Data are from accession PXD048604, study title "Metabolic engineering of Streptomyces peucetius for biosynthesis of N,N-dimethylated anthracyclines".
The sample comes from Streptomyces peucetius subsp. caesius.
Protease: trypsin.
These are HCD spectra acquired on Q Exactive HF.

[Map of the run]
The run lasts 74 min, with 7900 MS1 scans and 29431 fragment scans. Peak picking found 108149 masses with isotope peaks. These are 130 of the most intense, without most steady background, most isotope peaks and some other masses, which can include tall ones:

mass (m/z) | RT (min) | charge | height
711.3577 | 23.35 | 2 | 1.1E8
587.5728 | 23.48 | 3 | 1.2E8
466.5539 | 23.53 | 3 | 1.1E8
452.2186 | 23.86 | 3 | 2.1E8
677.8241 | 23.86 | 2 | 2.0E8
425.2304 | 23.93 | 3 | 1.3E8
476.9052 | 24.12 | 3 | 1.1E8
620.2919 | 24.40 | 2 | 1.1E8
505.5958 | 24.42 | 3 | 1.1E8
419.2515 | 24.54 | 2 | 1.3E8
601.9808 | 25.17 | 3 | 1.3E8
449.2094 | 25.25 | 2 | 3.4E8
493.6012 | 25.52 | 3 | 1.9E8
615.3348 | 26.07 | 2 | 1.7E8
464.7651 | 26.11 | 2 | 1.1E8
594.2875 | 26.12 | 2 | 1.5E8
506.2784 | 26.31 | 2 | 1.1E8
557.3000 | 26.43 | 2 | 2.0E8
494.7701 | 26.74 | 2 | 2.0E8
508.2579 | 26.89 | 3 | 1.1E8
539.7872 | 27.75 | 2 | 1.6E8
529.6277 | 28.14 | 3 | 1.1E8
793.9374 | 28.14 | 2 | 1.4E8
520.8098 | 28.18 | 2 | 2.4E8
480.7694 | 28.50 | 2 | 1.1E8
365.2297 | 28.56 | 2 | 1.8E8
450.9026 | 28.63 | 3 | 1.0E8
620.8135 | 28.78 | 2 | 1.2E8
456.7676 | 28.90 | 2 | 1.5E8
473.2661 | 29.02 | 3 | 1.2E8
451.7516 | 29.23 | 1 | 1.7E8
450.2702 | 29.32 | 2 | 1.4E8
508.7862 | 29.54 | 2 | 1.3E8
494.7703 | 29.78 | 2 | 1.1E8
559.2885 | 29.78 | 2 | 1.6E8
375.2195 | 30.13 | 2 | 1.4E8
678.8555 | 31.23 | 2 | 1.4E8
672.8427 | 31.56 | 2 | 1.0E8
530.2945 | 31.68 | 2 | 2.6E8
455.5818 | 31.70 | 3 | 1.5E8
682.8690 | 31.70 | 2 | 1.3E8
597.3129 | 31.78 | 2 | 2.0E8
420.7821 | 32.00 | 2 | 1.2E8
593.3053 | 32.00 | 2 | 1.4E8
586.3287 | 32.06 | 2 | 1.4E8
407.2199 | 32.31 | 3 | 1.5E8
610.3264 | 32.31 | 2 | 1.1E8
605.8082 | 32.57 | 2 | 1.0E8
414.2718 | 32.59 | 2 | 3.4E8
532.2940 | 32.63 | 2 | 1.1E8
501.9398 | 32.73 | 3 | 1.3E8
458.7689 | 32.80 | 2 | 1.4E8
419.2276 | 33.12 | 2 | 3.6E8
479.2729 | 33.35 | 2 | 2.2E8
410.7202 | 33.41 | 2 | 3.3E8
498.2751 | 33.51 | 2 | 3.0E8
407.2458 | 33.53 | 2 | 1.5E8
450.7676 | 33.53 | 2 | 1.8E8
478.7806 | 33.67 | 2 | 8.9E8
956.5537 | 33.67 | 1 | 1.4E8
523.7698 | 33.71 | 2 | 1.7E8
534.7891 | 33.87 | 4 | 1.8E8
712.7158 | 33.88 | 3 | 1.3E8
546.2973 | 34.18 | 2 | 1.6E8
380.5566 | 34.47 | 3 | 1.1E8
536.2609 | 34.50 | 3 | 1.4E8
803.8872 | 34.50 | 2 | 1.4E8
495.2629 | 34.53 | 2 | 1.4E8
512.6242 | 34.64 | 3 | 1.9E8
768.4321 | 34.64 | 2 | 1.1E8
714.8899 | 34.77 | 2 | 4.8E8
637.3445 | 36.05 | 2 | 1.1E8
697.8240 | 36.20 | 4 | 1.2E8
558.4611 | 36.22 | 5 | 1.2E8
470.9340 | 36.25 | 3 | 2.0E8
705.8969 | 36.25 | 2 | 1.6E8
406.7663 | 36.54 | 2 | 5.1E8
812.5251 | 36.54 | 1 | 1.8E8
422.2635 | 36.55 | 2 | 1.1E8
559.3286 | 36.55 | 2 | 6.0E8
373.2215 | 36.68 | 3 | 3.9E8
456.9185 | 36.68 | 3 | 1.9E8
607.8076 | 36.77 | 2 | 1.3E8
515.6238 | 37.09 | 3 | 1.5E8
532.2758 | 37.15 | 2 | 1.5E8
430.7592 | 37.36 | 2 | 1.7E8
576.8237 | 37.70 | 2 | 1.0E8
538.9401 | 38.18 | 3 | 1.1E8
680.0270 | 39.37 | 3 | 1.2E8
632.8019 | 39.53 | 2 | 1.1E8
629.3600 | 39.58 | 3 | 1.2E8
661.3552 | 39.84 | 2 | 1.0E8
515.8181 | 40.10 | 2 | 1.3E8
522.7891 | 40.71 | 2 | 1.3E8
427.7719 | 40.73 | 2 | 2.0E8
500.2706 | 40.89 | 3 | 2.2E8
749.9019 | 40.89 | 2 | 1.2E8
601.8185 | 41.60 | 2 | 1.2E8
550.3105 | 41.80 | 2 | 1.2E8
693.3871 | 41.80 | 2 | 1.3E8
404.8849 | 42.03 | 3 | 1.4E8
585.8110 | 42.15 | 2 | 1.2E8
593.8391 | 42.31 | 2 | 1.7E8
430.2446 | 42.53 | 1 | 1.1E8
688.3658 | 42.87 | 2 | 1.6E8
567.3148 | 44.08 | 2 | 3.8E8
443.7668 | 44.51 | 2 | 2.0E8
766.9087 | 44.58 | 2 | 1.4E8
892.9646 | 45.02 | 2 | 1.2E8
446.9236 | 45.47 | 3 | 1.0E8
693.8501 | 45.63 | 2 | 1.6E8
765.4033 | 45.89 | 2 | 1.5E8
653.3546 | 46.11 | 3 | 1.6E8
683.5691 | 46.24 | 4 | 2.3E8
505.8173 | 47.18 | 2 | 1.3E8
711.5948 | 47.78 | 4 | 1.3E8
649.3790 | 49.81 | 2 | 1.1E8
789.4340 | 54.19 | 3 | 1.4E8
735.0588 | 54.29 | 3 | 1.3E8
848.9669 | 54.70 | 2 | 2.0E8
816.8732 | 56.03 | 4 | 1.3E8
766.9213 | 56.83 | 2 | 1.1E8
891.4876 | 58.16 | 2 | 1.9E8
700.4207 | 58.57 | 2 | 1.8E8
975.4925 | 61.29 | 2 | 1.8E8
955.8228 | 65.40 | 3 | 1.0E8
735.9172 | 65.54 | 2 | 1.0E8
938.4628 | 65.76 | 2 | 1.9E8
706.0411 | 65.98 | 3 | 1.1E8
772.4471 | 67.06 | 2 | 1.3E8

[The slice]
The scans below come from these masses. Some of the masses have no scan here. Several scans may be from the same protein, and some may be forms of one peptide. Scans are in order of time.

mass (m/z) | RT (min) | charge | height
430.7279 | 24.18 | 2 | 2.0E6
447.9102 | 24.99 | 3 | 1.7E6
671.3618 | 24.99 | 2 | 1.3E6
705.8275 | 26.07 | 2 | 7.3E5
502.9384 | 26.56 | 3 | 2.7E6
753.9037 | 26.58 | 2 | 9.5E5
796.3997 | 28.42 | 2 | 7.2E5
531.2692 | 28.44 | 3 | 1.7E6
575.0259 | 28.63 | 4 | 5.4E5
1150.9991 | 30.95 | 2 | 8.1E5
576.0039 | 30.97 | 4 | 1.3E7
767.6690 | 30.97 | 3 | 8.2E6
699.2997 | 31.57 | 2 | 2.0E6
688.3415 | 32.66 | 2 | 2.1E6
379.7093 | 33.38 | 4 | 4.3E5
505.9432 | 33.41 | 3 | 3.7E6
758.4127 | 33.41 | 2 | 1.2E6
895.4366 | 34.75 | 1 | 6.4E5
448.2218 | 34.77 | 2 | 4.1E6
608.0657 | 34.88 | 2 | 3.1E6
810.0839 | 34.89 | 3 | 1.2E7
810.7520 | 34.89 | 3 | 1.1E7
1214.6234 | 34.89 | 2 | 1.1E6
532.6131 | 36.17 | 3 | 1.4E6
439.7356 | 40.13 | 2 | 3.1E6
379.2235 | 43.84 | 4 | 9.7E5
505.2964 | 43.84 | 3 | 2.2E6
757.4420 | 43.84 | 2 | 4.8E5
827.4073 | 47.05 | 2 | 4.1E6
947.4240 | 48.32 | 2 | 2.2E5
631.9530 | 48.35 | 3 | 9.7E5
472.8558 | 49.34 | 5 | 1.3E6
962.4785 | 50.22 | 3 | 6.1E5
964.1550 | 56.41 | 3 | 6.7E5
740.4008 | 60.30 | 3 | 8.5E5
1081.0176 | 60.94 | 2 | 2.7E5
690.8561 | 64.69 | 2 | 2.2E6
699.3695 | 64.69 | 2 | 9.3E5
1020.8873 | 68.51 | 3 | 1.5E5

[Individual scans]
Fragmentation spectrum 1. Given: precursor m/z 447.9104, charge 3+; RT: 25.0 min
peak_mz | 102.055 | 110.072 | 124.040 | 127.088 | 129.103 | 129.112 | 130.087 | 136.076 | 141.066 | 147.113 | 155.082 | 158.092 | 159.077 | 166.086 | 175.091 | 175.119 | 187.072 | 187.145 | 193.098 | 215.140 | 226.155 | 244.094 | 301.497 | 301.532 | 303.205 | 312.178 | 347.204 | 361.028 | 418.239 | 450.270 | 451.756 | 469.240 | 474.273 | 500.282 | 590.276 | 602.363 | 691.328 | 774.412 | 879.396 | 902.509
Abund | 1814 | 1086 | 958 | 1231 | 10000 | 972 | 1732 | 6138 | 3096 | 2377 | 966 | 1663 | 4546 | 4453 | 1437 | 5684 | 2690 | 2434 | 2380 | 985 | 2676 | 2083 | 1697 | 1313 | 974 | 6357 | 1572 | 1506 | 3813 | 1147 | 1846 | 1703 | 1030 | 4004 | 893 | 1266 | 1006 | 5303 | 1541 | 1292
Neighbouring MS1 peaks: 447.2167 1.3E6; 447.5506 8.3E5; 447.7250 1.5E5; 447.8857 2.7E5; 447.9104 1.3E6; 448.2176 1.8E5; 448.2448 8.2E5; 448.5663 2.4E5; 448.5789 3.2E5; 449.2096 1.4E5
Peaks accounted for: {"175.119": "y(1) +R", "347.204": "y(3) +TA", "418.239": "y(4) +A", "602.363": "y(6) +AL", "774.412": "y(8) +GD", "902.509": "y(9) +K", "451.756": "y(9)^2", "500.282": "y(10)^2 +P", "187.072": "b(2) +GE", "244.094": "b(3) +G", "158.092": "y(1)-NH3", "159.077": "a(2)", "469.240": "int PKGDA", "102.055": "E immonium"}
Best hit: GEGVPKGDALATAR
P(correct): 0.99

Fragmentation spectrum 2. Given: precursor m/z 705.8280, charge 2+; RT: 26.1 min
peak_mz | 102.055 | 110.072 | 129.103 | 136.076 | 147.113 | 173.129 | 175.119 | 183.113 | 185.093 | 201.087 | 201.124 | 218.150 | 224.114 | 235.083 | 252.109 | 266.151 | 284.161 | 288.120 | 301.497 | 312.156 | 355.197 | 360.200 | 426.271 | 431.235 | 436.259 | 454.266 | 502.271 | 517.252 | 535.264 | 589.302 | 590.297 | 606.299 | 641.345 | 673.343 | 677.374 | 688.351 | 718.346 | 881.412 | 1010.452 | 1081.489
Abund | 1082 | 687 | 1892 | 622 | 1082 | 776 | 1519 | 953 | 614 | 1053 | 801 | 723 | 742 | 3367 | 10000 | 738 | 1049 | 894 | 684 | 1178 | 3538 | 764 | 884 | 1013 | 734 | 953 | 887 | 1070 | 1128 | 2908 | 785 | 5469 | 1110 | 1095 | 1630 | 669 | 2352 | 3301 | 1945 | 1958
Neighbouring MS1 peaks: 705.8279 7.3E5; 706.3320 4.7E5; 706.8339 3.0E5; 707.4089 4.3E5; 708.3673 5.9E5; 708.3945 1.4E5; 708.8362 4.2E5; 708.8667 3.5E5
Peaks accounted for: {"175.119": "y(1) +R", "881.412": "y(7)", "1010.452": "y(8) +E", "1081.489": "y(9) +A", "312.156": "b(3)-H2O", "201.124": "a(2)", "102.055": "E immonium"}
Best hit: LDTAEDLDDFTR
P(correct): 0.75

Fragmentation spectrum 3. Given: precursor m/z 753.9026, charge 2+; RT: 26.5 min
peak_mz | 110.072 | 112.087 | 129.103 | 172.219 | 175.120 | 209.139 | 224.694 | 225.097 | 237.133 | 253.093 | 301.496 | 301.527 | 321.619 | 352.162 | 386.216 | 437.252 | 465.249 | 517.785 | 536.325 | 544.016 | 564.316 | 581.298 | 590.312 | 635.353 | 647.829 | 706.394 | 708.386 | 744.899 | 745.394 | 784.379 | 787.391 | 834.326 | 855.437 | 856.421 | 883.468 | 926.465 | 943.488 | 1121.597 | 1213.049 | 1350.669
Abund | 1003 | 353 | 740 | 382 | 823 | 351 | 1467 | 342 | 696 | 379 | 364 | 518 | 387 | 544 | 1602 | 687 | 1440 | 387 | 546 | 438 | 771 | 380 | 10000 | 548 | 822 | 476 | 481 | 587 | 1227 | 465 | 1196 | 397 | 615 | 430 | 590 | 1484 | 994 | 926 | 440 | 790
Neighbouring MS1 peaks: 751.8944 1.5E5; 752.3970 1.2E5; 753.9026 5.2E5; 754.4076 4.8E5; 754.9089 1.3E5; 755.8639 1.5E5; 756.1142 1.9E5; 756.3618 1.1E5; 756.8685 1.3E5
Peaks accounted for: {"175.120": "y(1) +R", "386.216": "y(4) +PGG", "943.488": "y(9)", "590.312": "y(11)^2 +HV", "647.829": "y(12)^2 +D", "465.249": "b(4)", "564.316": "b(5) +V", "635.353": "b(6) +A", "706.394": "b(7) +A", "1121.597": "b(10) +C[+57.0215]VR", "784.379": "y(7)-NH3", "855.437": "y(8)-NH3", "926.465": "y(9)-NH3", "437.252": "a(4)", "536.325": "a(5)", "744.899": "precursor-H2O^2", "745.394": "precursor-NH3^2", "209.139": "int HV-CO", "225.097": "int DH-CO", "237.133": "int HV", "253.093": "int DH", "352.162": "int DHV", "110.072": "H immonium", "112.087": "R-NH3 immonium"}
Best hit: VLDHVAAC[+57.0215]VRPGGR
P(correct): 0.99

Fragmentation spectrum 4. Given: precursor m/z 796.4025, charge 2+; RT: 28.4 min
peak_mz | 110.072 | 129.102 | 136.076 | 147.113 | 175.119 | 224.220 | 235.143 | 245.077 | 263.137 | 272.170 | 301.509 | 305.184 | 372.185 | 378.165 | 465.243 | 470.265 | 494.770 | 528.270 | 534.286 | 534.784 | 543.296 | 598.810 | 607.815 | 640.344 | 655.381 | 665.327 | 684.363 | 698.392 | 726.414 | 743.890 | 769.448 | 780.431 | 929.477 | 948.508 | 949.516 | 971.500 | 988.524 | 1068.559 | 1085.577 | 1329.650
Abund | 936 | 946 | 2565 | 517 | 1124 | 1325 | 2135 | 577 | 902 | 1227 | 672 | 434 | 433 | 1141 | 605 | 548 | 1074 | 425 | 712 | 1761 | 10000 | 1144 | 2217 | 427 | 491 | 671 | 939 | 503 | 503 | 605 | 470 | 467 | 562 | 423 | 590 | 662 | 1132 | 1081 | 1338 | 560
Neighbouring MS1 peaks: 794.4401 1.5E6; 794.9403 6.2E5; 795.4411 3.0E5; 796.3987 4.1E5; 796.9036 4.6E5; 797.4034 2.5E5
Peaks accounted for: {"175.119": "y(1) +R", "272.170": "y(2) +P", "988.524": "y(9)", "494.770": "y(9)^2", "1085.577": "y(10) +P", "543.296": "y(10)^2", "607.815": "y(11)^2 +E", "1329.650": "y(12) +D", "665.327": "y(12)^2", "263.137": "b(2) +YV", "378.165": "b(3) +D", "640.344": "y(6)-NH3", "971.500": "y(9)-NH3", "1068.559": "y(10)-NH3", "534.286": "y(10)-H2O^2", "534.784": "y(10)-NH3^2", "598.810": "y(11)-H2O^2", "235.143": "a(2)", "245.077": "int DE", "136.076": "Y immonium"}
Best hit: YVDEPPYATAGRPR
P(correct): 0.85

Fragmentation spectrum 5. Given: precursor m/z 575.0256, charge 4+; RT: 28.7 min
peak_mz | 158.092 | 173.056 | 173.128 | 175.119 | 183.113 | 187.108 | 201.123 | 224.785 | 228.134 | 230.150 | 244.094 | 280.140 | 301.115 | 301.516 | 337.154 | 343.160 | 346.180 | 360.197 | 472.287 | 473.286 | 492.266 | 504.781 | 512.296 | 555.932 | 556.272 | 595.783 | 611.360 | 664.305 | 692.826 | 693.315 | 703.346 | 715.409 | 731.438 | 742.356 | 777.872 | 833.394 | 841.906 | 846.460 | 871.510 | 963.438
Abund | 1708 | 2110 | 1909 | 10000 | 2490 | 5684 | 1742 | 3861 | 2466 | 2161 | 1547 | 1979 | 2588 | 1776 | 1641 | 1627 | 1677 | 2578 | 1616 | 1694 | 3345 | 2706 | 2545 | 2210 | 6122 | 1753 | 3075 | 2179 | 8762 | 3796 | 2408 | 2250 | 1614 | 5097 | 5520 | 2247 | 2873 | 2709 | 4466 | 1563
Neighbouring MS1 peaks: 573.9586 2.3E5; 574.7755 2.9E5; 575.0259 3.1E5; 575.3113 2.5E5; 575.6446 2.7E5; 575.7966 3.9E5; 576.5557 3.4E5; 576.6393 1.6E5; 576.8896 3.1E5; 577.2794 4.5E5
Peaks accounted for: {"175.119": "y(1) +R", "595.783": "y(11)^2", "692.826": "y(13)^2 +GH", "742.356": "y(14)^2 +V", "777.872": "y(15)^2 +A", "841.906": "y(16)^2 +Q", "173.056": "b(2) +GD", "301.115": "b(3) +Q", "158.092": "y(1)-NH3", "833.394": "y(16)-NH3^2", "228.134": "int AVG", "343.160": "int DQV"}
Best hit: GDQVDVQAVGHTDRDGTAPMAR with an M+1 precursor
P(correct): 0.90

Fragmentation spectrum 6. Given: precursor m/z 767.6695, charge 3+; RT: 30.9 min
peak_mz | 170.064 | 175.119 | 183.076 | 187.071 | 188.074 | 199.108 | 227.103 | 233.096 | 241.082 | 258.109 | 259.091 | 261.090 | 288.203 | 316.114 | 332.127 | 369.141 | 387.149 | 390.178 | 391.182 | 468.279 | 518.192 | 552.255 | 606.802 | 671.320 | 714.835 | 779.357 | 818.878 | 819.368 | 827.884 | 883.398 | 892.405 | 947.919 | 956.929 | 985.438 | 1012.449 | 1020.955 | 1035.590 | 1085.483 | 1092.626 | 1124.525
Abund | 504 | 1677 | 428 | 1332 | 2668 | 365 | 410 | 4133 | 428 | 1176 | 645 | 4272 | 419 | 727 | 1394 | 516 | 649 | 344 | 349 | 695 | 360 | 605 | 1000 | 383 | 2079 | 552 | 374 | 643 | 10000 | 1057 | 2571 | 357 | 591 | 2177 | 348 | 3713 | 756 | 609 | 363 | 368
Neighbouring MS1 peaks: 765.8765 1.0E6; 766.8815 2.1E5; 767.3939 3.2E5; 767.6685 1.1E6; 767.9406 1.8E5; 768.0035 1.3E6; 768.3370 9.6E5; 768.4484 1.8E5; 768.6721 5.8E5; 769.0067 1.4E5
Peaks accounted for: {"175.119": "y(1) +R", "468.279": "y(3) +HR", "606.802": "y(11)^2", "671.320": "y(12)^2 +E", "714.835": "y(13)^2 +S", "779.357": "y(14)^2 +E", "827.884": "y(15)^2 +P", "892.405": "y(16)^2 +E", "956.929": "y(17)^2 +E", "985.438": "y(18)^2 +G", "1020.955": "y(19)^2 +A", "1085.483": "y(20)^2 +E", "261.090": "b(2) +ME", "332.127": "b(3) +A", "518.192": "b(5) +GE", "1124.525": "y(10)-NH3", "818.878": "y(15)-H2O^2", "819.368": "y(15)-NH3^2", "883.398": "y(16)-H2O^2", "947.919": "y(17)-H2O^2", "1012.449": "y(19)-NH3^2", "233.096": "a(2)", "187.071": "int GE", "199.108": "int EP-CO", "227.103": "int EP", "241.082": "int EE-H2O", "258.109": "int EAG", "259.091": "int EE", "316.114": "int GEE", "387.149": "int EAGE", "552.255": "int EEHR"}
Best hit: MEAGEEPESEAAMAAAEEHRR
P(correct): 0.99

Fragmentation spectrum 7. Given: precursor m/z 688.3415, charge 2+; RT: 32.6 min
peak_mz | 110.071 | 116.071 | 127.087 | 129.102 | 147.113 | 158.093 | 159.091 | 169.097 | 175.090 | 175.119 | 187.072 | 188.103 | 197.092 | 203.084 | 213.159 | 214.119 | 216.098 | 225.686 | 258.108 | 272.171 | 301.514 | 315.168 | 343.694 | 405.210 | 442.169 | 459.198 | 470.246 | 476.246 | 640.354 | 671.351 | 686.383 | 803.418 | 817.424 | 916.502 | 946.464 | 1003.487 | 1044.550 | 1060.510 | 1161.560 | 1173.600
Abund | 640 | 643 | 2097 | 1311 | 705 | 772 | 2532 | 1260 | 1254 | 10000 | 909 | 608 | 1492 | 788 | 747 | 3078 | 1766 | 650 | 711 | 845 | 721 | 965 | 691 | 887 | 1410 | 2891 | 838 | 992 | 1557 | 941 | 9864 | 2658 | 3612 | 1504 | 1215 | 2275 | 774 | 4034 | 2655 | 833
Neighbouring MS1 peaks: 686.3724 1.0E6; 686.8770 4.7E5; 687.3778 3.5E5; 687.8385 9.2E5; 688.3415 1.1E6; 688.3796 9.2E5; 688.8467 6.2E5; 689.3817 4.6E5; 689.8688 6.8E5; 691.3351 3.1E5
Peaks accounted for: {"175.119": "y(1) +R", "470.246": "y(4) +HSA", "640.354": "y(6) +AV", "803.418": "y(7) +Y", "916.502": "y(8) +L", "1044.550": "y(10) +GA", "1173.600": "y(11) +E", "203.084": "b(2) +AM", "158.093": "y(1)-NH3", "442.169": "b(5)-H2O", "175.090": "a(2)", "258.108": "int EGA", "110.071": "H immonium"}
Best hit: AMEGALYAVHSAR
P(correct): 0.95
Likely co-fragmented peptide: VNTGGEMPLATER (2+, m/z 687.84): b(2) 214.119, b(3) 315.168, y(3) 405.210, y(4) 476.246, y(6) 686.383, y(7) 817.424, y(8) 946.464, y(9) 1003.487, y(10) 1060.510, y(11) 1161.560

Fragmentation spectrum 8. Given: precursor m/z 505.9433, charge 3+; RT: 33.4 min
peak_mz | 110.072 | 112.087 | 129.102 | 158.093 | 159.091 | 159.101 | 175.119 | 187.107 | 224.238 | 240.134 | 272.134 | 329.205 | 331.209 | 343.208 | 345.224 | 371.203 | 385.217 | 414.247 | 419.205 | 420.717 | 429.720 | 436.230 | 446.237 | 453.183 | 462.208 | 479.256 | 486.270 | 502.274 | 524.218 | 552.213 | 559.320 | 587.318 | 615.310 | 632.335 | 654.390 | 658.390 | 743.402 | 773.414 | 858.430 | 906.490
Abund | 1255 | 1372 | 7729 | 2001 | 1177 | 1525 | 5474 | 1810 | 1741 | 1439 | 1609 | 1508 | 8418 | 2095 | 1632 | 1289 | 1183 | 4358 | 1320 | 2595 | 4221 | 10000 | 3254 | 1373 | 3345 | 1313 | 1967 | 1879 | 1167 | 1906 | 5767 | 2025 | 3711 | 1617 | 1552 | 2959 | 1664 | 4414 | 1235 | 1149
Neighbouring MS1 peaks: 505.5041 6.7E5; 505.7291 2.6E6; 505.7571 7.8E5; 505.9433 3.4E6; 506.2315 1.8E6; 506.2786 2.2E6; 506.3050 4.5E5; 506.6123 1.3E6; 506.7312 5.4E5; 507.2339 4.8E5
Peaks accounted for: {"175.119": "y(1) +R", "331.209": "y(3) +GV", "446.237": "y(4) +D", "559.320": "y(5) +L", "658.390": "y(6) +V", "773.414": "y(7) +D", "272.134": "b(2) +RD", "385.217": "b(3) +I", "486.270": "b(4) +T", "615.310": "b(5) +E", "743.402": "b(6) +K", "858.430": "b(7) +D", "429.720": "b(7)^2", "479.256": "b(8)^2 +V", "158.093": "y(1)-NH3", "420.717": "b(7)-H2O^2", "587.318": "a(5)", "112.087": "R-NH3 immonium"}
Best hit: RDITEKDVLDGVR
P(correct): 0.99

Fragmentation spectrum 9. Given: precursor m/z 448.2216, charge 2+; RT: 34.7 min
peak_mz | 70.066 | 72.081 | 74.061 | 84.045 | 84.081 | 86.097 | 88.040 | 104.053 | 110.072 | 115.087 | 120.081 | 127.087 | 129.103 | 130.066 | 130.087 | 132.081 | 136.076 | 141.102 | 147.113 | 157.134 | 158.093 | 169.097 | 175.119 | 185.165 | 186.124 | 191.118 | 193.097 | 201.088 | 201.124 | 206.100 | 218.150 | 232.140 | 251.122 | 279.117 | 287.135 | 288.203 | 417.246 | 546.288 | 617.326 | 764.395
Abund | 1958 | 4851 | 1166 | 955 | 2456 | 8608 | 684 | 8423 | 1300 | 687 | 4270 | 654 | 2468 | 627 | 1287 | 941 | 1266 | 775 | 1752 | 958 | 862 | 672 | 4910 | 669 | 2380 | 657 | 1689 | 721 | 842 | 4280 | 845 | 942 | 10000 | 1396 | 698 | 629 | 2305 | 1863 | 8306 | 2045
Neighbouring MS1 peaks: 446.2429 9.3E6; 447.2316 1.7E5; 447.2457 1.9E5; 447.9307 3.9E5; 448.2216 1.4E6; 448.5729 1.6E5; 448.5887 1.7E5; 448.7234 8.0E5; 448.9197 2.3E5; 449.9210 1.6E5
Peaks accounted for: {"175.119": "y(1) +R", "417.246": "y(3) +IE", "546.288": "y(4) +E", "617.326": "y(5) +A", "764.395": "y(6) +F", "279.117": "b(2) +MF", "158.093": "y(1)-NH3", "287.135": "y(2)-NH3", "251.122": "a(2)", "201.088": "int AE", "84.045": "E-H2O immonium", "86.097": "L/I immonium", "104.053": "M immonium", "120.081": "F immonium"}
Best hit: MFAEIER
P(correct): 0.99

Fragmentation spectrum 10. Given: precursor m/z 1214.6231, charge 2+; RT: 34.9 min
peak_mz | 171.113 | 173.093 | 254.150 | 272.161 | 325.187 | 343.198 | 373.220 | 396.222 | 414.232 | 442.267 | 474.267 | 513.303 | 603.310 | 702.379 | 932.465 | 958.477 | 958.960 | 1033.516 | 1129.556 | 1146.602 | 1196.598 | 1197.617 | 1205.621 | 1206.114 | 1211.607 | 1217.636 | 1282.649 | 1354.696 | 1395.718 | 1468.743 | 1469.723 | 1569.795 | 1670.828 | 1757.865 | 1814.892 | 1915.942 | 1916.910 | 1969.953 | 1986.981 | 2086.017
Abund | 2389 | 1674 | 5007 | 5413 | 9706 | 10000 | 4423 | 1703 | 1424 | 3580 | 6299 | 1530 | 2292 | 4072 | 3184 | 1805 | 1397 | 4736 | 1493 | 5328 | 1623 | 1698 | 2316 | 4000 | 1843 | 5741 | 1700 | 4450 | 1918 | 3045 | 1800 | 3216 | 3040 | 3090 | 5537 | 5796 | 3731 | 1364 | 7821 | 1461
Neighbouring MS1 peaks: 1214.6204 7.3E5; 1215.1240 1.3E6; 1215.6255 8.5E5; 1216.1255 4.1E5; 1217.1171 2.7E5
Peaks accounted for: {"373.220": "y(3) +PTR", "474.267": "y(4) +T", "603.310": "y(5) +E", "702.379": "y(6) +V", "932.465": "y(8) +TE", "1033.516": "y(9) +T", "1146.602": "y(10) +L", "1217.636": "y(11) +A", "1354.696": "y(12) +H", "1468.743": "y(13) +N", "1569.795": "y(14) +T", "1670.828": "y(15) +T", "1757.865": "y(16) +S", "1814.892": "y(17) +G", "1915.942": "y(18) +T", "958.477": "y(18)^2", "1986.981": "y(19) +A", "2086.017": "y(20) +V", "1129.556": "y(22)^2 +TA", "171.113": "b(2) +AV", "272.161": "b(3) +T", "343.198": "b(4) +A", "442.267": "b(5) +V", "513.303": "b(6) +A", "1211.607": "b(13)", "1282.649": "b(14) +A", "1395.718": "b(15) +L", "1969.953": "y(19)-NH3", "254.150": "b(3)-H2O", "325.187": "b(4)-H2O", "1205.621": "precursor-H2O^2", "1206.114": "precursor-NH3^2", "173.093": "int TA"}
Best hit: AVTAVATGSTTNHALTTEVETPTR
P(correct): 0.99

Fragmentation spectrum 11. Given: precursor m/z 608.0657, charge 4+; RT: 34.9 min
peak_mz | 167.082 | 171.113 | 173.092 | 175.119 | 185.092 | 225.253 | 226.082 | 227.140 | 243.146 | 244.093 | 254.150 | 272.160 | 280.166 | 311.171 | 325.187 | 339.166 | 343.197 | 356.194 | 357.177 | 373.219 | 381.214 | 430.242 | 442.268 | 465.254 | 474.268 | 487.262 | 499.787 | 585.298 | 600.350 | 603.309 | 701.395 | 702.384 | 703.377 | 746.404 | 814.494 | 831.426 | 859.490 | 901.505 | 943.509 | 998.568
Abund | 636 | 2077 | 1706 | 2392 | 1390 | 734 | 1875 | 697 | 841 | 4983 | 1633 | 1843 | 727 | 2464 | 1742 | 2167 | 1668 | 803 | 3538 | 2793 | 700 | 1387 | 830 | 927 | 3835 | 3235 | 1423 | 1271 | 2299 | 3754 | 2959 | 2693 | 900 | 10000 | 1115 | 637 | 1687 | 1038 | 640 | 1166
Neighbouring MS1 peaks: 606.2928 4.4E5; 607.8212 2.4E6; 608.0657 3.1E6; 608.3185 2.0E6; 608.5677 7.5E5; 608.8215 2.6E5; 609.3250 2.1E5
Peaks accounted for: {"175.119": "y(1) +R", "373.219": "y(3) +PT", "474.268": "y(4) +T", "603.309": "y(5) +E", "702.384": "y(6) +V", "831.426": "y(7) +E", "171.113": "b(2) +AV", "272.160": "b(3) +T", "343.197": "b(4) +A", "442.268": "b(5) +V", "356.194": "y(3)-NH3", "585.298": "y(5)-H2O", "254.150": "b(3)-H2O", "325.187": "b(4)-H2O"}
Best hit: AVTAVATGSTTNHALTTEVETPTR with an M+1 precursor
P(correct): 0.90

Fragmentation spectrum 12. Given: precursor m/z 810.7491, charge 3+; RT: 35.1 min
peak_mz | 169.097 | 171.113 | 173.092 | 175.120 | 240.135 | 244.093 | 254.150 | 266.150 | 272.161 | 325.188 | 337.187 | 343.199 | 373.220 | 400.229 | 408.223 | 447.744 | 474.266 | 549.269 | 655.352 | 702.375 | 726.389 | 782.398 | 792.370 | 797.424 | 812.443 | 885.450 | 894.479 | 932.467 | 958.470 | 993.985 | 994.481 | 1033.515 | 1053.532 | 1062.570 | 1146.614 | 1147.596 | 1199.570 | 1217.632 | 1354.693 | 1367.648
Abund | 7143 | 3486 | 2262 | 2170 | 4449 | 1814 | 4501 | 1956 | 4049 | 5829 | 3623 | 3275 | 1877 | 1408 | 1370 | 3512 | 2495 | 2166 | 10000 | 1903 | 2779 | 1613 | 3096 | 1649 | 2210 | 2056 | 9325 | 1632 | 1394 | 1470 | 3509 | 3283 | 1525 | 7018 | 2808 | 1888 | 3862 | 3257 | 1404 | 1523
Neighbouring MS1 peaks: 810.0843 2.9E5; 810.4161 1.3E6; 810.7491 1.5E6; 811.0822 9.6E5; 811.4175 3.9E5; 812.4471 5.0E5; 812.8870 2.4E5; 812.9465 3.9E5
Peaks accounted for: {"175.120": "y(1) +R", "373.220": "y(3) +PT", "474.266": "y(4) +T", "702.375": "y(6) +VE", "932.467": "y(8) +TE", "1033.515": "y(9) +T", "1146.614": "y(10) +L", "1217.632": "y(11) +A", "1354.693": "y(12) +H", "958.470": "y(18)^2", "993.985": "y(19)^2 +A", "171.113": "b(2) +AV", "272.161": "b(3) +T", "343.199": "b(4) +A", "254.150": "b(3)-H2O", "325.188": "b(4)-H2O", "994.481": "y(19)^2 iso1"}
Best hit: AVTAVATGSTTNHALTTEVETPTR with an M+2 precursor
P(correct): 0.85
Lower-ranked matches: AVTAVATGSTTN[+0.9840]HALTTEVETPTR with an M+1 precursor (confidence 0.10)
A deamidated peptide is hard to tell from a heavier isotope of the unmodified one.

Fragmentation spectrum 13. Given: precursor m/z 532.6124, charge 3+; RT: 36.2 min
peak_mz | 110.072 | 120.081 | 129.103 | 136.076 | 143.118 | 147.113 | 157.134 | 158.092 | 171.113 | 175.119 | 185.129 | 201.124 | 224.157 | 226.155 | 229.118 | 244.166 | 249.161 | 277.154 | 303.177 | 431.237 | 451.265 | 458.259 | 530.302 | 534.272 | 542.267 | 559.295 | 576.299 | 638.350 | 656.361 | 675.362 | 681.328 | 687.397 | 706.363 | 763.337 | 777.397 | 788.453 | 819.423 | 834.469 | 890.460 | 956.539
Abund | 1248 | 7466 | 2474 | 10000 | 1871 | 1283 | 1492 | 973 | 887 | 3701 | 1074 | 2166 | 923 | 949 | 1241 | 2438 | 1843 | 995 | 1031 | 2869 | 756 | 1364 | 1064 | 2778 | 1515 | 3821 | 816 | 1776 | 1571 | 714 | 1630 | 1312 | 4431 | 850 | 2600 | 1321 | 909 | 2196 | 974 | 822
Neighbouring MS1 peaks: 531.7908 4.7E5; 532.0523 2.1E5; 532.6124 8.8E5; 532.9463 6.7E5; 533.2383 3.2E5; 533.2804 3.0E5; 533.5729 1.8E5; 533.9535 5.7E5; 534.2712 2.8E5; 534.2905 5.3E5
Peaks accounted for: {"175.119": "y(1) +R", "303.177": "y(2) +Q", "431.237": "y(3) +Q", "559.295": "y(4) +Q", "706.363": "y(5) +F", "777.397": "y(6) +A", "458.259": "b(4)", "656.361": "b(6) +PT", "819.423": "b(7) +Y", "890.460": "b(8) +A", "158.092": "y(1)-NH3", "542.267": "y(4)-NH3", "638.350": "b(6)-H2O", "201.124": "int DL-CO", "229.118": "int DL", "120.081": "F immonium", "136.076": "Y immonium"}
Best hit: KTDLPTYAFQQQR
P(correct): 0.99

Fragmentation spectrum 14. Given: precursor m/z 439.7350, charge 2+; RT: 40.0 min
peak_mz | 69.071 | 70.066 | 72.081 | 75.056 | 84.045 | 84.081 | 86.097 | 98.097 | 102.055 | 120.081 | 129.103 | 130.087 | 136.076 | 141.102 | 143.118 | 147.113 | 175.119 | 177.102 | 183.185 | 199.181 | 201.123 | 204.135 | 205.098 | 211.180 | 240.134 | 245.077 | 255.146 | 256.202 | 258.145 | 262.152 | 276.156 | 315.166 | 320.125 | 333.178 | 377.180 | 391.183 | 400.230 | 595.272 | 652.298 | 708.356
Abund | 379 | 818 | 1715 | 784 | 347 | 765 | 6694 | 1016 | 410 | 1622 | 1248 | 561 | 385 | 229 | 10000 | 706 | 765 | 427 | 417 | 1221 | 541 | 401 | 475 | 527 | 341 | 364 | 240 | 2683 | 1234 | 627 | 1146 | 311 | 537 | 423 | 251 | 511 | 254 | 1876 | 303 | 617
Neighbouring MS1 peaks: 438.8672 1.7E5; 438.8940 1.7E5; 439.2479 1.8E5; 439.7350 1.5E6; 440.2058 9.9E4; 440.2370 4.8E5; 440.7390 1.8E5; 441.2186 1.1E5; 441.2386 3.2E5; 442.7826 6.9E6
Peaks accounted for: {"147.113": "y(1) +K", "276.156": "y(2) +E", "391.183": "y(3) +D", "595.272": "y(5) +GF", "708.356": "y(6) +L", "129.103": "y(1)-H2O", "130.087": "y(1)-NH3", "258.145": "y(2)-H2O", "143.118": "a(1)", "256.202": "a(2)", "177.102": "int GF-CO", "205.098": "int GF", "245.077": "int DE", "320.125": "int GFD", "84.045": "E-H2O immonium", "84.081": "K-NH3 immonium", "86.097": "L/I immonium", "102.055": "E immonium", "120.081": "F immonium"}
Best hit: [+57.0215]-ILGFDEK
P(correct): 0.75

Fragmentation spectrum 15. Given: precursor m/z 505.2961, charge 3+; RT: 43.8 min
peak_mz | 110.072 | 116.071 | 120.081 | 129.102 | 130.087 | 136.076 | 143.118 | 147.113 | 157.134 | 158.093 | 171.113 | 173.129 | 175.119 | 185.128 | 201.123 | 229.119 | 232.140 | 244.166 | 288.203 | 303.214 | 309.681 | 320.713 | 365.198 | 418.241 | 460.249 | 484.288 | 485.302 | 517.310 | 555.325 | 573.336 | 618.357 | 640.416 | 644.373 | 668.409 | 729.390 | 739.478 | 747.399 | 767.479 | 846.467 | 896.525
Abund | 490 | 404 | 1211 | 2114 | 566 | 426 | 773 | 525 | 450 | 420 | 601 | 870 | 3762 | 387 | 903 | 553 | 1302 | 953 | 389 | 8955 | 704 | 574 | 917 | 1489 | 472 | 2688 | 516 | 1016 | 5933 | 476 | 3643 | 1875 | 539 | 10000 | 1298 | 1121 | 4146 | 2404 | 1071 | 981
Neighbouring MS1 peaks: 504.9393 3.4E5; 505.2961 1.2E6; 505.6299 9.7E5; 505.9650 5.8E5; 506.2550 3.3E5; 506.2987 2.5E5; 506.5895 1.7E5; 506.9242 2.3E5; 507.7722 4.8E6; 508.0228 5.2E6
Peaks accounted for: {"175.119": "y(1) +R", "303.214": "y(2) +K", "418.241": "y(3) +D", "517.310": "y(4) +V", "618.357": "y(5) +T", "309.681": "y(5)^2", "747.399": "y(6) +E", "846.467": "y(7) +V", "484.288": "b(4)", "555.325": "b(5) +A", "668.409": "b(6) +L", "767.479": "b(7) +V", "896.525": "b(8) +E", "158.093": "y(1)-NH3", "729.390": "y(6)-H2O", "365.198": "y(6)-H2O^2", "120.081": "b(2)-NH3^2", "640.416": "a(6)", "739.478": "a(7)", "157.134": "int AL-CO", "173.129": "int TV-CO", "185.128": "int AL", "201.123": "int TV", "229.119": "int LD"}
Best hit: VRLDALVETVDKR
P(correct): 0.99

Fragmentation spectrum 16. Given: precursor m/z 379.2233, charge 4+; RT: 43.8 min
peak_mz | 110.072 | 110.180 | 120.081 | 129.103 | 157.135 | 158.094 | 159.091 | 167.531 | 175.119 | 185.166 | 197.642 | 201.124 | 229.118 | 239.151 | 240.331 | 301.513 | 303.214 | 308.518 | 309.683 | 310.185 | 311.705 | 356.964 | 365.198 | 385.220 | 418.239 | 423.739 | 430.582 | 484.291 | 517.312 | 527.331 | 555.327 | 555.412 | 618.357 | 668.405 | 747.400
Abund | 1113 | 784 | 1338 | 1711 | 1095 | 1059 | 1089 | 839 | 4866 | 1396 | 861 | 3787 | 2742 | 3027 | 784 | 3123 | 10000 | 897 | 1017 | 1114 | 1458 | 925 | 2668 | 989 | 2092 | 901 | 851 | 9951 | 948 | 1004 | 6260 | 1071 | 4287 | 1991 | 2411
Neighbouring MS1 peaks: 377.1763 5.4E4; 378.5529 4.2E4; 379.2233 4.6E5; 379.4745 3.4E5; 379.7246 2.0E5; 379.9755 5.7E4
Same neutral mass as scan 15, in a different charge state and at about the same time. Recurring here: scan 15's b(6), y(1), y(2), y(3), y(4), y(5), y(5)^2 and y(6).
Peaks accounted for: {"175.119": "y(1) +R", "303.214": "y(2) +K", "418.239": "y(3) +D", "517.312": "y(4) +V", "618.357": "y(5) +T", "309.683": "y(5)^2", "747.400": "y(6) +E", "423.739": "y(7)^2 +V", "484.291": "b(4)", "555.327": "b(5) +A", "668.405": "b(6) +L", "158.094": "y(1)-NH3", "365.198": "y(6)-H2O^2", "239.151": "b(2)-NH3", "527.331": "a(5)", "201.124": "int TV", "229.118": "int LD", "385.220": "int RLD"}
Best hit: VRLDALVETVDKR
P(correct): 0.99

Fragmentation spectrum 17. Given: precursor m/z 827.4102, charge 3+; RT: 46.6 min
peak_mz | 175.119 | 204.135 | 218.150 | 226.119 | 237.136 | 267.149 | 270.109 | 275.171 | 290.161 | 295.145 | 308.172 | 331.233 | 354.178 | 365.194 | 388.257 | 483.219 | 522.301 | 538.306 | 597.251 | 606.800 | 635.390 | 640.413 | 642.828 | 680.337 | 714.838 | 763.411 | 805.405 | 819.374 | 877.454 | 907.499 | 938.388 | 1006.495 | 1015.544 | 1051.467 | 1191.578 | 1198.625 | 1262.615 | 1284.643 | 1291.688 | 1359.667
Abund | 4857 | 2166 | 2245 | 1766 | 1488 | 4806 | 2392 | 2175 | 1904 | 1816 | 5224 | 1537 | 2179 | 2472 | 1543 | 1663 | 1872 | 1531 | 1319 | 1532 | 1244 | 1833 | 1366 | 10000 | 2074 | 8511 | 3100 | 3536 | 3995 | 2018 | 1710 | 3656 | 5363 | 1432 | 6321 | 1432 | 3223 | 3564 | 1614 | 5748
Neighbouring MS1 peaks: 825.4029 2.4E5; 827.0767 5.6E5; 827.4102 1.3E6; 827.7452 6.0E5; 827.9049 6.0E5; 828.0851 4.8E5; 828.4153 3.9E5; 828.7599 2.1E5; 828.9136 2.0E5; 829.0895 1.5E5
Peaks accounted for: no assignments
Best hit: no reliable match

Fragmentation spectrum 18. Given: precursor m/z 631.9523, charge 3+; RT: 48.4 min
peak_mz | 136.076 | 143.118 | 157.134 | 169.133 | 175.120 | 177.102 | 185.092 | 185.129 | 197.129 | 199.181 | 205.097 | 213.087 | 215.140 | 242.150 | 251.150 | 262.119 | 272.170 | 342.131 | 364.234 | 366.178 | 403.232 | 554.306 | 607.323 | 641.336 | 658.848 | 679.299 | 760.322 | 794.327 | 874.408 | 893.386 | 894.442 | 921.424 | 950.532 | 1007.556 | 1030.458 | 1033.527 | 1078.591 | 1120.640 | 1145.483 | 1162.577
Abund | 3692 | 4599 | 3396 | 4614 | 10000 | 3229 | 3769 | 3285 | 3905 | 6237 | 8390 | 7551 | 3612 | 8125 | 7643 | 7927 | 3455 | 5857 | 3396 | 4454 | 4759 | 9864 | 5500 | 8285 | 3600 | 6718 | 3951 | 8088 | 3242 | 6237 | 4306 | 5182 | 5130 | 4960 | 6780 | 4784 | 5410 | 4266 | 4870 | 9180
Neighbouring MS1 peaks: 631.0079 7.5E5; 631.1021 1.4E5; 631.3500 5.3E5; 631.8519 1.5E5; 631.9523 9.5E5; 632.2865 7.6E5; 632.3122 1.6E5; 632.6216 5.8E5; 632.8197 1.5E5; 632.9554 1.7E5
Peaks accounted for: {"175.120": "y(1) +R", "679.299": "y(5)", "794.327": "y(6) +D", "893.386": "y(7) +V", "1030.458": "y(8) +H", "1145.483": "y(9) +D", "760.322": "y(12)^2 +TC[+57.0215]L", "205.097": "b(2) +FG", "262.119": "b(3) +G", "177.102": "a(2)", "366.178": "int LDH"}
Best hit: FGGLTC[+57.0215]LDHVDVNMC[+57.0215]R
P(correct): 0.99

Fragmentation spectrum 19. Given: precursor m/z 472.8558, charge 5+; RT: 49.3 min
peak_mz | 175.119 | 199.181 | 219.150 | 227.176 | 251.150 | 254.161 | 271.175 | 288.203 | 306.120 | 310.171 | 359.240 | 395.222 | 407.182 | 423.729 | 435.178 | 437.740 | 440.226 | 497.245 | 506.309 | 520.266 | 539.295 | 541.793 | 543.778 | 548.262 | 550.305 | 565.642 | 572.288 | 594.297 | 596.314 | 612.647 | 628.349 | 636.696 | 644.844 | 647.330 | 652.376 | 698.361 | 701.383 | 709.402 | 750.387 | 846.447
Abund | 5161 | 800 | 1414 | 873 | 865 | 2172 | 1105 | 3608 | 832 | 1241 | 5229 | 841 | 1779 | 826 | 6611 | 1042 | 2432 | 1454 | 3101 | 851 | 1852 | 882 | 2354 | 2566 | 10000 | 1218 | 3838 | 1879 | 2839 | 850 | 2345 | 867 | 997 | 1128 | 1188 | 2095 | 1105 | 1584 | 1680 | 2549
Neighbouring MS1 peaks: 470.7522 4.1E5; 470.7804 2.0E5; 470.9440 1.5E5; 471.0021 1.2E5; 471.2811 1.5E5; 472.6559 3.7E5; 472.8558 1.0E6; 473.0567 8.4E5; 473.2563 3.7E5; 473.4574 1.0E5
Peaks accounted for: {"175.119": "y(1) +R", "288.203": "y(2) +L", "359.240": "y(3) +A", "506.309": "y(4) +F", "846.447": "y(7) +PQD", "423.729": "y(7)^2", "550.305": "y(9)^2 +PR", "628.349": "y(11)^2 +GV", "565.642": "y(15)^3", "271.175": "y(2)-NH3", "541.793": "y(9)-NH3^2", "435.178": "b(3)-H2O", "548.262": "b(4)-H2O", "647.330": "b(5)-H2O", "437.740": "b(7)-H2O^2", "543.778": "b(9)-H2O^2", "572.288": "b(10)-H2O^2", "251.150": "int HL", "254.161": "int RP", "440.226": "int ARPN[+0.9840]", "497.245": "int RPQD", "594.297": "int PRPQD"}
Best hit: EWHLVARPN[+0.9840]GVPRPQDFALR with an M+1 precursor
P(correct): 0.90

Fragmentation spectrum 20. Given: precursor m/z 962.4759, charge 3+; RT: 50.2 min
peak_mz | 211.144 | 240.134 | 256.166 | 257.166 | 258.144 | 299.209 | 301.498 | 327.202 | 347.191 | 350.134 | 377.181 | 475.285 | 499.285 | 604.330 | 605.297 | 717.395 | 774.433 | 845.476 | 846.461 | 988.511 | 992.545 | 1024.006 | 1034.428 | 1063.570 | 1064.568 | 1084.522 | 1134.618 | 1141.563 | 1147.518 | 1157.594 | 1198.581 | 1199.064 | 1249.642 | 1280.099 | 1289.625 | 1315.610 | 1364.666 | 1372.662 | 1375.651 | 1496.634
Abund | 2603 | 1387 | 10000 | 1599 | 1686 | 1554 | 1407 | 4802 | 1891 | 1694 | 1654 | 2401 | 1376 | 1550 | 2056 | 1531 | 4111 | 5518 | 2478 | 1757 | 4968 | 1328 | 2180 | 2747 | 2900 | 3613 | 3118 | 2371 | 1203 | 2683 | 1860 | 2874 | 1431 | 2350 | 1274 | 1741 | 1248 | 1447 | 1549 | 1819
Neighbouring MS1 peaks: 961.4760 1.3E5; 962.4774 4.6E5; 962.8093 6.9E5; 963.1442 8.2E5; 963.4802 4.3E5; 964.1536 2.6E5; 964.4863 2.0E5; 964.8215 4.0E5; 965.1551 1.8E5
Peaks accounted for: {"347.191": "y(3) +AEK", "475.285": "y(4) +K", "604.330": "y(5) +E", "774.433": "y(7) +GL", "845.476": "y(8) +A", "992.545": "y(9) +F", "1063.570": "y(10) +A", "1134.618": "y(11) +A", "1249.642": "y(12) +D", "1084.522": "y(21)^2", "1198.581": "y(23)^2 +DI", "1280.099": "y(24)^2 +Y", "1315.610": "y(25)^2 +A", "256.166": "b(3) +AAI", "327.202": "b(4) +A", "605.297": "b(6) +YD", "988.511": "b(10)", "1375.651": "b(14)", "1141.563": "b(23)^2", "258.144": "y(2)-H2O", "299.209": "a(4)", "350.134": "int AYD", "1064.568": "y(10) iso1"}
Best hit: AAIAYDIGGRGDQSFNDAAFAGLEKAEK
P(correct): 0.99

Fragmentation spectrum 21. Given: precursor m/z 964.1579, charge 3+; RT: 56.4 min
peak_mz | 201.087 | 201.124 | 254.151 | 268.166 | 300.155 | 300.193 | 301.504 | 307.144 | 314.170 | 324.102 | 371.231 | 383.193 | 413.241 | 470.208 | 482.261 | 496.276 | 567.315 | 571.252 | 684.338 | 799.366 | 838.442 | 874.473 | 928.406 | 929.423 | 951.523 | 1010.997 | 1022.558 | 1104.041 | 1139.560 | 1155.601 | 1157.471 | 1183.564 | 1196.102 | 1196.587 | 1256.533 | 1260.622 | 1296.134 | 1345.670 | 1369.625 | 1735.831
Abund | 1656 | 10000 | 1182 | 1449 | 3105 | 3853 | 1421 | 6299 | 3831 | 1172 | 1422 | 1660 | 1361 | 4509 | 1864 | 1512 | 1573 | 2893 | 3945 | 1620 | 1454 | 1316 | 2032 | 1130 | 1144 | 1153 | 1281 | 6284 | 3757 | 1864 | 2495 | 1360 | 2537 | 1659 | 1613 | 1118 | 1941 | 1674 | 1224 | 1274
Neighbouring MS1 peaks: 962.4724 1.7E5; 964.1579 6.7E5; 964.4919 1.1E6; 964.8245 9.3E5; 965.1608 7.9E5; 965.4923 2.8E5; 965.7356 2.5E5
Peaks accounted for: {"307.144": "y(2) +C[+57.0215]K", "470.208": "y(3) +Y", "571.252": "y(4) +T", "684.338": "y(5) +L", "799.366": "y(6) +D", "928.406": "y(7) +E", "1157.471": "y(9) +ND", "1256.533": "y(10) +V", "1369.625": "y(11) +L", "1735.831": "y(15)", "1010.997": "y(17)^2 +ER", "1139.560": "y(20)^2 +AGE", "1196.102": "y(21)^2 +L", "1260.622": "y(22)^2 +E", "1296.134": "y(23)^2 +A", "1345.670": "y(24)^2 +V", "201.124": "b(2) +TV", "300.193": "b(3) +V", "371.231": "b(4) +A", "1155.601": "b(11)", "1104.041": "b(21)^2", "482.261": "b(5)-H2O", "201.087": "int AE", "268.166": "int PGL", "300.155": "int VAE", "314.170": "int AEL", "324.102": "int YC[+57.0215]", "413.241": "int VAEL"}
Best hit: TVVAELAGEERPGLVLVNDEDLTYC[+57.0215]K
P(correct): 0.99

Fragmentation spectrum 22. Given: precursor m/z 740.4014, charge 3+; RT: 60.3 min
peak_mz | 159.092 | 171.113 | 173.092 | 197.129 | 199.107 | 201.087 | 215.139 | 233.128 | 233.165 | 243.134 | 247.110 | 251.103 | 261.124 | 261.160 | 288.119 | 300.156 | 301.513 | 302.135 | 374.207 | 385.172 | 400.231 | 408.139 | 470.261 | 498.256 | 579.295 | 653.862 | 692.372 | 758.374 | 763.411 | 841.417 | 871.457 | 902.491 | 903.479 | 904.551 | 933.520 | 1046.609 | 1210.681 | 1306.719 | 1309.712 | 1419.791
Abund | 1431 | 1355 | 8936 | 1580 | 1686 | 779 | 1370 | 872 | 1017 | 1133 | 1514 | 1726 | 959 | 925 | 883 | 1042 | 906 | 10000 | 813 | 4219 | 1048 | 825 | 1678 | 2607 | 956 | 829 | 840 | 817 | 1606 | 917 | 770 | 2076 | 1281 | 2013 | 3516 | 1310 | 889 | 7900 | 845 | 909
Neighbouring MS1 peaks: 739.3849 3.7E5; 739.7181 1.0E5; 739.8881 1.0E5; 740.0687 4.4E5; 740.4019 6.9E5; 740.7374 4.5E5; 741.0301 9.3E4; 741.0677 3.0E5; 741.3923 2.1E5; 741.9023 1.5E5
Peaks accounted for: no assignments
Best hit: not identified

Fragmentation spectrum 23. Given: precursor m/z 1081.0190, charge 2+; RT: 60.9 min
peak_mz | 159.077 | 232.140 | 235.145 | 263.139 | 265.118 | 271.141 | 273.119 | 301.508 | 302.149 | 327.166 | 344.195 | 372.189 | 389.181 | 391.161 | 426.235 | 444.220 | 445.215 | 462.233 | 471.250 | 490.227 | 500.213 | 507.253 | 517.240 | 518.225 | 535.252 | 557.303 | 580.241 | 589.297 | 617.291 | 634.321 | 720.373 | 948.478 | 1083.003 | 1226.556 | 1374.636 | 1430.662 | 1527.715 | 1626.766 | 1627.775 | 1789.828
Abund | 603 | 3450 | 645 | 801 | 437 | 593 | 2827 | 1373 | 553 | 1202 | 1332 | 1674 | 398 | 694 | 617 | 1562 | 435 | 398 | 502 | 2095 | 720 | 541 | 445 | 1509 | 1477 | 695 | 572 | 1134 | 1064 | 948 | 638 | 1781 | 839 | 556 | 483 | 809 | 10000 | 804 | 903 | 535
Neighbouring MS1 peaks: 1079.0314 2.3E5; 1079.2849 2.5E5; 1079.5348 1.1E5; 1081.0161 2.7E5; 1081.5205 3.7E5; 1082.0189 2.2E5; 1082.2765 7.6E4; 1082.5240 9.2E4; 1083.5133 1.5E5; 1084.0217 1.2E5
Peaks accounted for: {"232.140": "y(2) +GR", "444.220": "y(4) +PD", "557.303": "y(5) +L", "720.373": "y(6) +Y", "948.478": "y(8) +VE", "1226.556": "y(10) +YD", "1430.662": "y(12) +GF", "1527.715": "y(13) +P", "1626.766": "y(14) +V", "1789.828": "y(15) +Y", "159.077": "b(2) +TG", "273.119": "b(3) +N", "372.189": "b(4) +V", "535.252": "b(5) +Y", "634.321": "b(6) +V", "517.240": "b(5)-H2O", "518.225": "b(5)-NH3", "617.291": "b(6)-NH3", "344.195": "a(4)", "507.253": "a(5)", "235.145": "int VY-CO", "263.139": "int VY", "271.141": "int GNV", "302.149": "int PGF", "580.241": "int PGFYD", "1627.775": "y(14) iso1"}
Best hit: TGNVYVPGFYDVEYLPDGR
P(correct): 0.99

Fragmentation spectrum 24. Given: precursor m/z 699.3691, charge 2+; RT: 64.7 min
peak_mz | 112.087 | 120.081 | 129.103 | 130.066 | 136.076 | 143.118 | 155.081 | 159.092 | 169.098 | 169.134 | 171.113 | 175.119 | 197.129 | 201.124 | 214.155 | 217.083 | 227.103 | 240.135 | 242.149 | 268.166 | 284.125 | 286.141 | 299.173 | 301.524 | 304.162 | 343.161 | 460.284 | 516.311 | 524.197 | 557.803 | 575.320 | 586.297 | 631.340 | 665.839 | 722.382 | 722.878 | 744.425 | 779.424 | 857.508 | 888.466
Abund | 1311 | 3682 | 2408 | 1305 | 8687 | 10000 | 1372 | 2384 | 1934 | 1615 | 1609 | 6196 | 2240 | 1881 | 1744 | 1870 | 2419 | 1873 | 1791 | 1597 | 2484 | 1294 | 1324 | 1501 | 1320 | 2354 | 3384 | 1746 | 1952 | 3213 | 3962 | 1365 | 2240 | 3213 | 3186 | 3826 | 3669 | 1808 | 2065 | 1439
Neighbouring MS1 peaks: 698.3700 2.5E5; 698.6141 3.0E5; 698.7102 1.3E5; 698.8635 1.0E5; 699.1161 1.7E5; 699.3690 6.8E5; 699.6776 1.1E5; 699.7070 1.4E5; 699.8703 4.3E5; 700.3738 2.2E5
Peaks accounted for: {"175.119": "y(1) +R", "304.162": "y(2) +E", "516.311": "y(4) +LV", "631.340": "y(5) +D", "744.425": "y(6) +L", "857.508": "y(7) +L", "524.197": "b(5)-NH3", "112.087": "R-NH3 immonium"}
Best hit: QEGPELLDLVER
P(correct): 0.99

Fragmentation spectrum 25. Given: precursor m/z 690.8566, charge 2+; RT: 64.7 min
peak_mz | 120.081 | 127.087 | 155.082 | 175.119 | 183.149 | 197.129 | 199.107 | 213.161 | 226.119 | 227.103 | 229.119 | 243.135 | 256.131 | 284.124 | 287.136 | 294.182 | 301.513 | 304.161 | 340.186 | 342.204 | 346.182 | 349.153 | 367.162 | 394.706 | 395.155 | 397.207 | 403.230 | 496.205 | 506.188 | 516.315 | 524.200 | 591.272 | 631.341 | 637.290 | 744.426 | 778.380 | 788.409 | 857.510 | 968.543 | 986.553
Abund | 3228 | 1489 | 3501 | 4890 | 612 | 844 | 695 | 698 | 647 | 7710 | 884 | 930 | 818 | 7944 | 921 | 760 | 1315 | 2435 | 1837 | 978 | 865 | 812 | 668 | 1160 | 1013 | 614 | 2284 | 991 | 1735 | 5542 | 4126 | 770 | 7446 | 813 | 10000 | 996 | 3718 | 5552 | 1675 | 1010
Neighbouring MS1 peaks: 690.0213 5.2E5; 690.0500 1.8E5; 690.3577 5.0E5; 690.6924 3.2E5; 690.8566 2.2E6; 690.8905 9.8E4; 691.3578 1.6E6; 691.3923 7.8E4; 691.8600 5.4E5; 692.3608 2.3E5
Against scan 24, this peptide measures about 17.03 Da lighter. Recurring here: that scan's y(1), y(2), y(4), y(5), y(6) and y(7).
Peaks accounted for: {"175.119": "y(1) +R", "304.161": "y(2) +E", "403.230": "y(3) +V", "516.315": "y(4) +L", "631.341": "y(5) +D", "744.426": "y(6) +L", "857.510": "y(7) +L", "986.553": "y(8) +E", "395.155": "b(4)", "524.200": "b(5) +E", "637.290": "b(6) +L", "287.136": "y(2)-NH3", "968.543": "y(8)-H2O", "506.188": "b(5)-H2O", "367.162": "a(4)", "496.205": "a(5)", "127.087": "int GP-CO", "155.082": "int GP", "199.107": "int PE-CO", "213.161": "int LV", "227.103": "int PE", "229.119": "int LD", "243.135": "int EL", "284.124": "int EGP", "340.186": "int PEL", "342.204": "int LLD", "397.207": "int GPEL"}
Best hit: [-17.0265]-QEGPELLDLVER
P(correct): 0.99

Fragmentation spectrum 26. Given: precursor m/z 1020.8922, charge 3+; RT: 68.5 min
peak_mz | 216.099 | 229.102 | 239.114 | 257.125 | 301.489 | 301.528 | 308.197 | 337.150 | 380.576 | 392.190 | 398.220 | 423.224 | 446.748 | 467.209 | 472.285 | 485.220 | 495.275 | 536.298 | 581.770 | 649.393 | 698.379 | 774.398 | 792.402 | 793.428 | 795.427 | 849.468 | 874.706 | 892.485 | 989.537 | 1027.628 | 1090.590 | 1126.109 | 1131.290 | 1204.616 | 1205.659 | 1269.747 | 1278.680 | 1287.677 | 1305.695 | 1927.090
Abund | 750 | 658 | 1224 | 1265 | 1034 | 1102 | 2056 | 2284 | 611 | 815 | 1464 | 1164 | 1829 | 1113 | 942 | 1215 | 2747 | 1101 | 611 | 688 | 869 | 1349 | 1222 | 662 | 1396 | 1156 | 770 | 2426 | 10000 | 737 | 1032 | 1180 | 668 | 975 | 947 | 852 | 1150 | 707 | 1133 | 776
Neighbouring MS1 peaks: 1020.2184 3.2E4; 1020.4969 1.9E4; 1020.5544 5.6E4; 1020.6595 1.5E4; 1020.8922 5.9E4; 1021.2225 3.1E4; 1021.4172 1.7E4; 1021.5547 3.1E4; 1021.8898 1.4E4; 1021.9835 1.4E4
Peaks accounted for: no assignments
Best hit: no reliable match

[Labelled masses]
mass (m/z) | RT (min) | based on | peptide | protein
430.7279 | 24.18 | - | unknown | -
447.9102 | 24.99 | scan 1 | GEGVPKGDALATAR | -
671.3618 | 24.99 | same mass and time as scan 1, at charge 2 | GEGVPKGDALATAR | -
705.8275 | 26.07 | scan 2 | LDTAEDLDDFTR (uncertain) | -
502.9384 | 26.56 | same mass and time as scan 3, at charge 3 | VLDHVAAC[+57.0215]VRPGGR | -
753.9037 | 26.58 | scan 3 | VLDHVAAC[+57.0215]VRPGGR | -
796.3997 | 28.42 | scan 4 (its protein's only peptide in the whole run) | YVDEPPYATAGRPR | tesB (rests on one peptide)
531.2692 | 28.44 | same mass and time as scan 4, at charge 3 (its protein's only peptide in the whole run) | YVDEPPYATAGRPR | tesB (rests on one peptide)
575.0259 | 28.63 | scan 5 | GDQVDVQAVGHTDRDGTAPMAR with an M+1 precursor | -
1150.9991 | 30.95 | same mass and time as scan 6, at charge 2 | MEAGEEPESEAAMAAAEEHRR | -
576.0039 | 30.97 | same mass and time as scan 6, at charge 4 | MEAGEEPESEAAMAAAEEHRR | -
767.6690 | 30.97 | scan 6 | MEAGEEPESEAAMAAAEEHRR | -
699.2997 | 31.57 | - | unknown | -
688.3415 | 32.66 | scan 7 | AMEGALYAVHSAR | DUF4034 domain-containing protein (A0ABY6IAP9)
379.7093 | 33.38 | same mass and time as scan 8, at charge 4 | RDITEKDVLDGVR | DsrE family protein (A0ABY6I8G5)
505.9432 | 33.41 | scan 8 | RDITEKDVLDGVR | DsrE family protein (A0ABY6I8G5)
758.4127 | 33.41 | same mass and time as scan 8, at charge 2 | RDITEKDVLDGVR | DsrE family protein (A0ABY6I8G5)
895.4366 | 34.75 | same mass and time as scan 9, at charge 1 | MFAEIER | -
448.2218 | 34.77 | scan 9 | MFAEIER | -
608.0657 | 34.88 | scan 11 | AVTAVATGSTTNHALTTEVETPTR with an M+1 precursor | -
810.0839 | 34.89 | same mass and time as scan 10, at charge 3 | AVTAVATGSTTNHALTTEVETPTR | -
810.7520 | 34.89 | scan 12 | AVTAVATGSTTNHALTTEVETPTR with an M+2 precursor | -
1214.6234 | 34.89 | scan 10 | AVTAVATGSTTNHALTTEVETPTR | -
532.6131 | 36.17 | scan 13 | KTDLPTYAFQQQR | -
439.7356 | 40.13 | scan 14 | [+57.0215]-ILGFDEK (uncertain) | -
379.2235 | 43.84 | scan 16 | VRLDALVETVDKR | -
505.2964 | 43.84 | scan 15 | VRLDALVETVDKR | -
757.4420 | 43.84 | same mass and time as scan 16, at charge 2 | VRLDALVETVDKR | -
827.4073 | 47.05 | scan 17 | unknown | -
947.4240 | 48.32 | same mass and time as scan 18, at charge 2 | FGGLTC[+57.0215]LDHVDVNMC[+57.0215]R | -
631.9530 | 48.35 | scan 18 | FGGLTC[+57.0215]LDHVDVNMC[+57.0215]R | -
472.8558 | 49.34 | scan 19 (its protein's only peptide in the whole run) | EWHLVARPN[+0.9840]GVPRPQDFALR with an M+1 precursor | NADP-dependent oxidoreductase (A0ABY6IG38) (rests on one peptide)
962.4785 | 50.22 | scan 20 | AAIAYDIGGRGDQSFNDAAFAGLEKAEK | -
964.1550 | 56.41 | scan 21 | TVVAELAGEERPGLVLVNDEDLTYC[+57.0215]K | -
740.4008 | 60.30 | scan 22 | unknown | -
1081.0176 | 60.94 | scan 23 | TGNVYVPGFYDVEYLPDGR | -
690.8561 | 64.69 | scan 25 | [-17.0265]-QEGPELLDLVER | -
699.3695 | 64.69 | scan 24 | QEGPELLDLVER | -
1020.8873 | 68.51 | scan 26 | unknown | -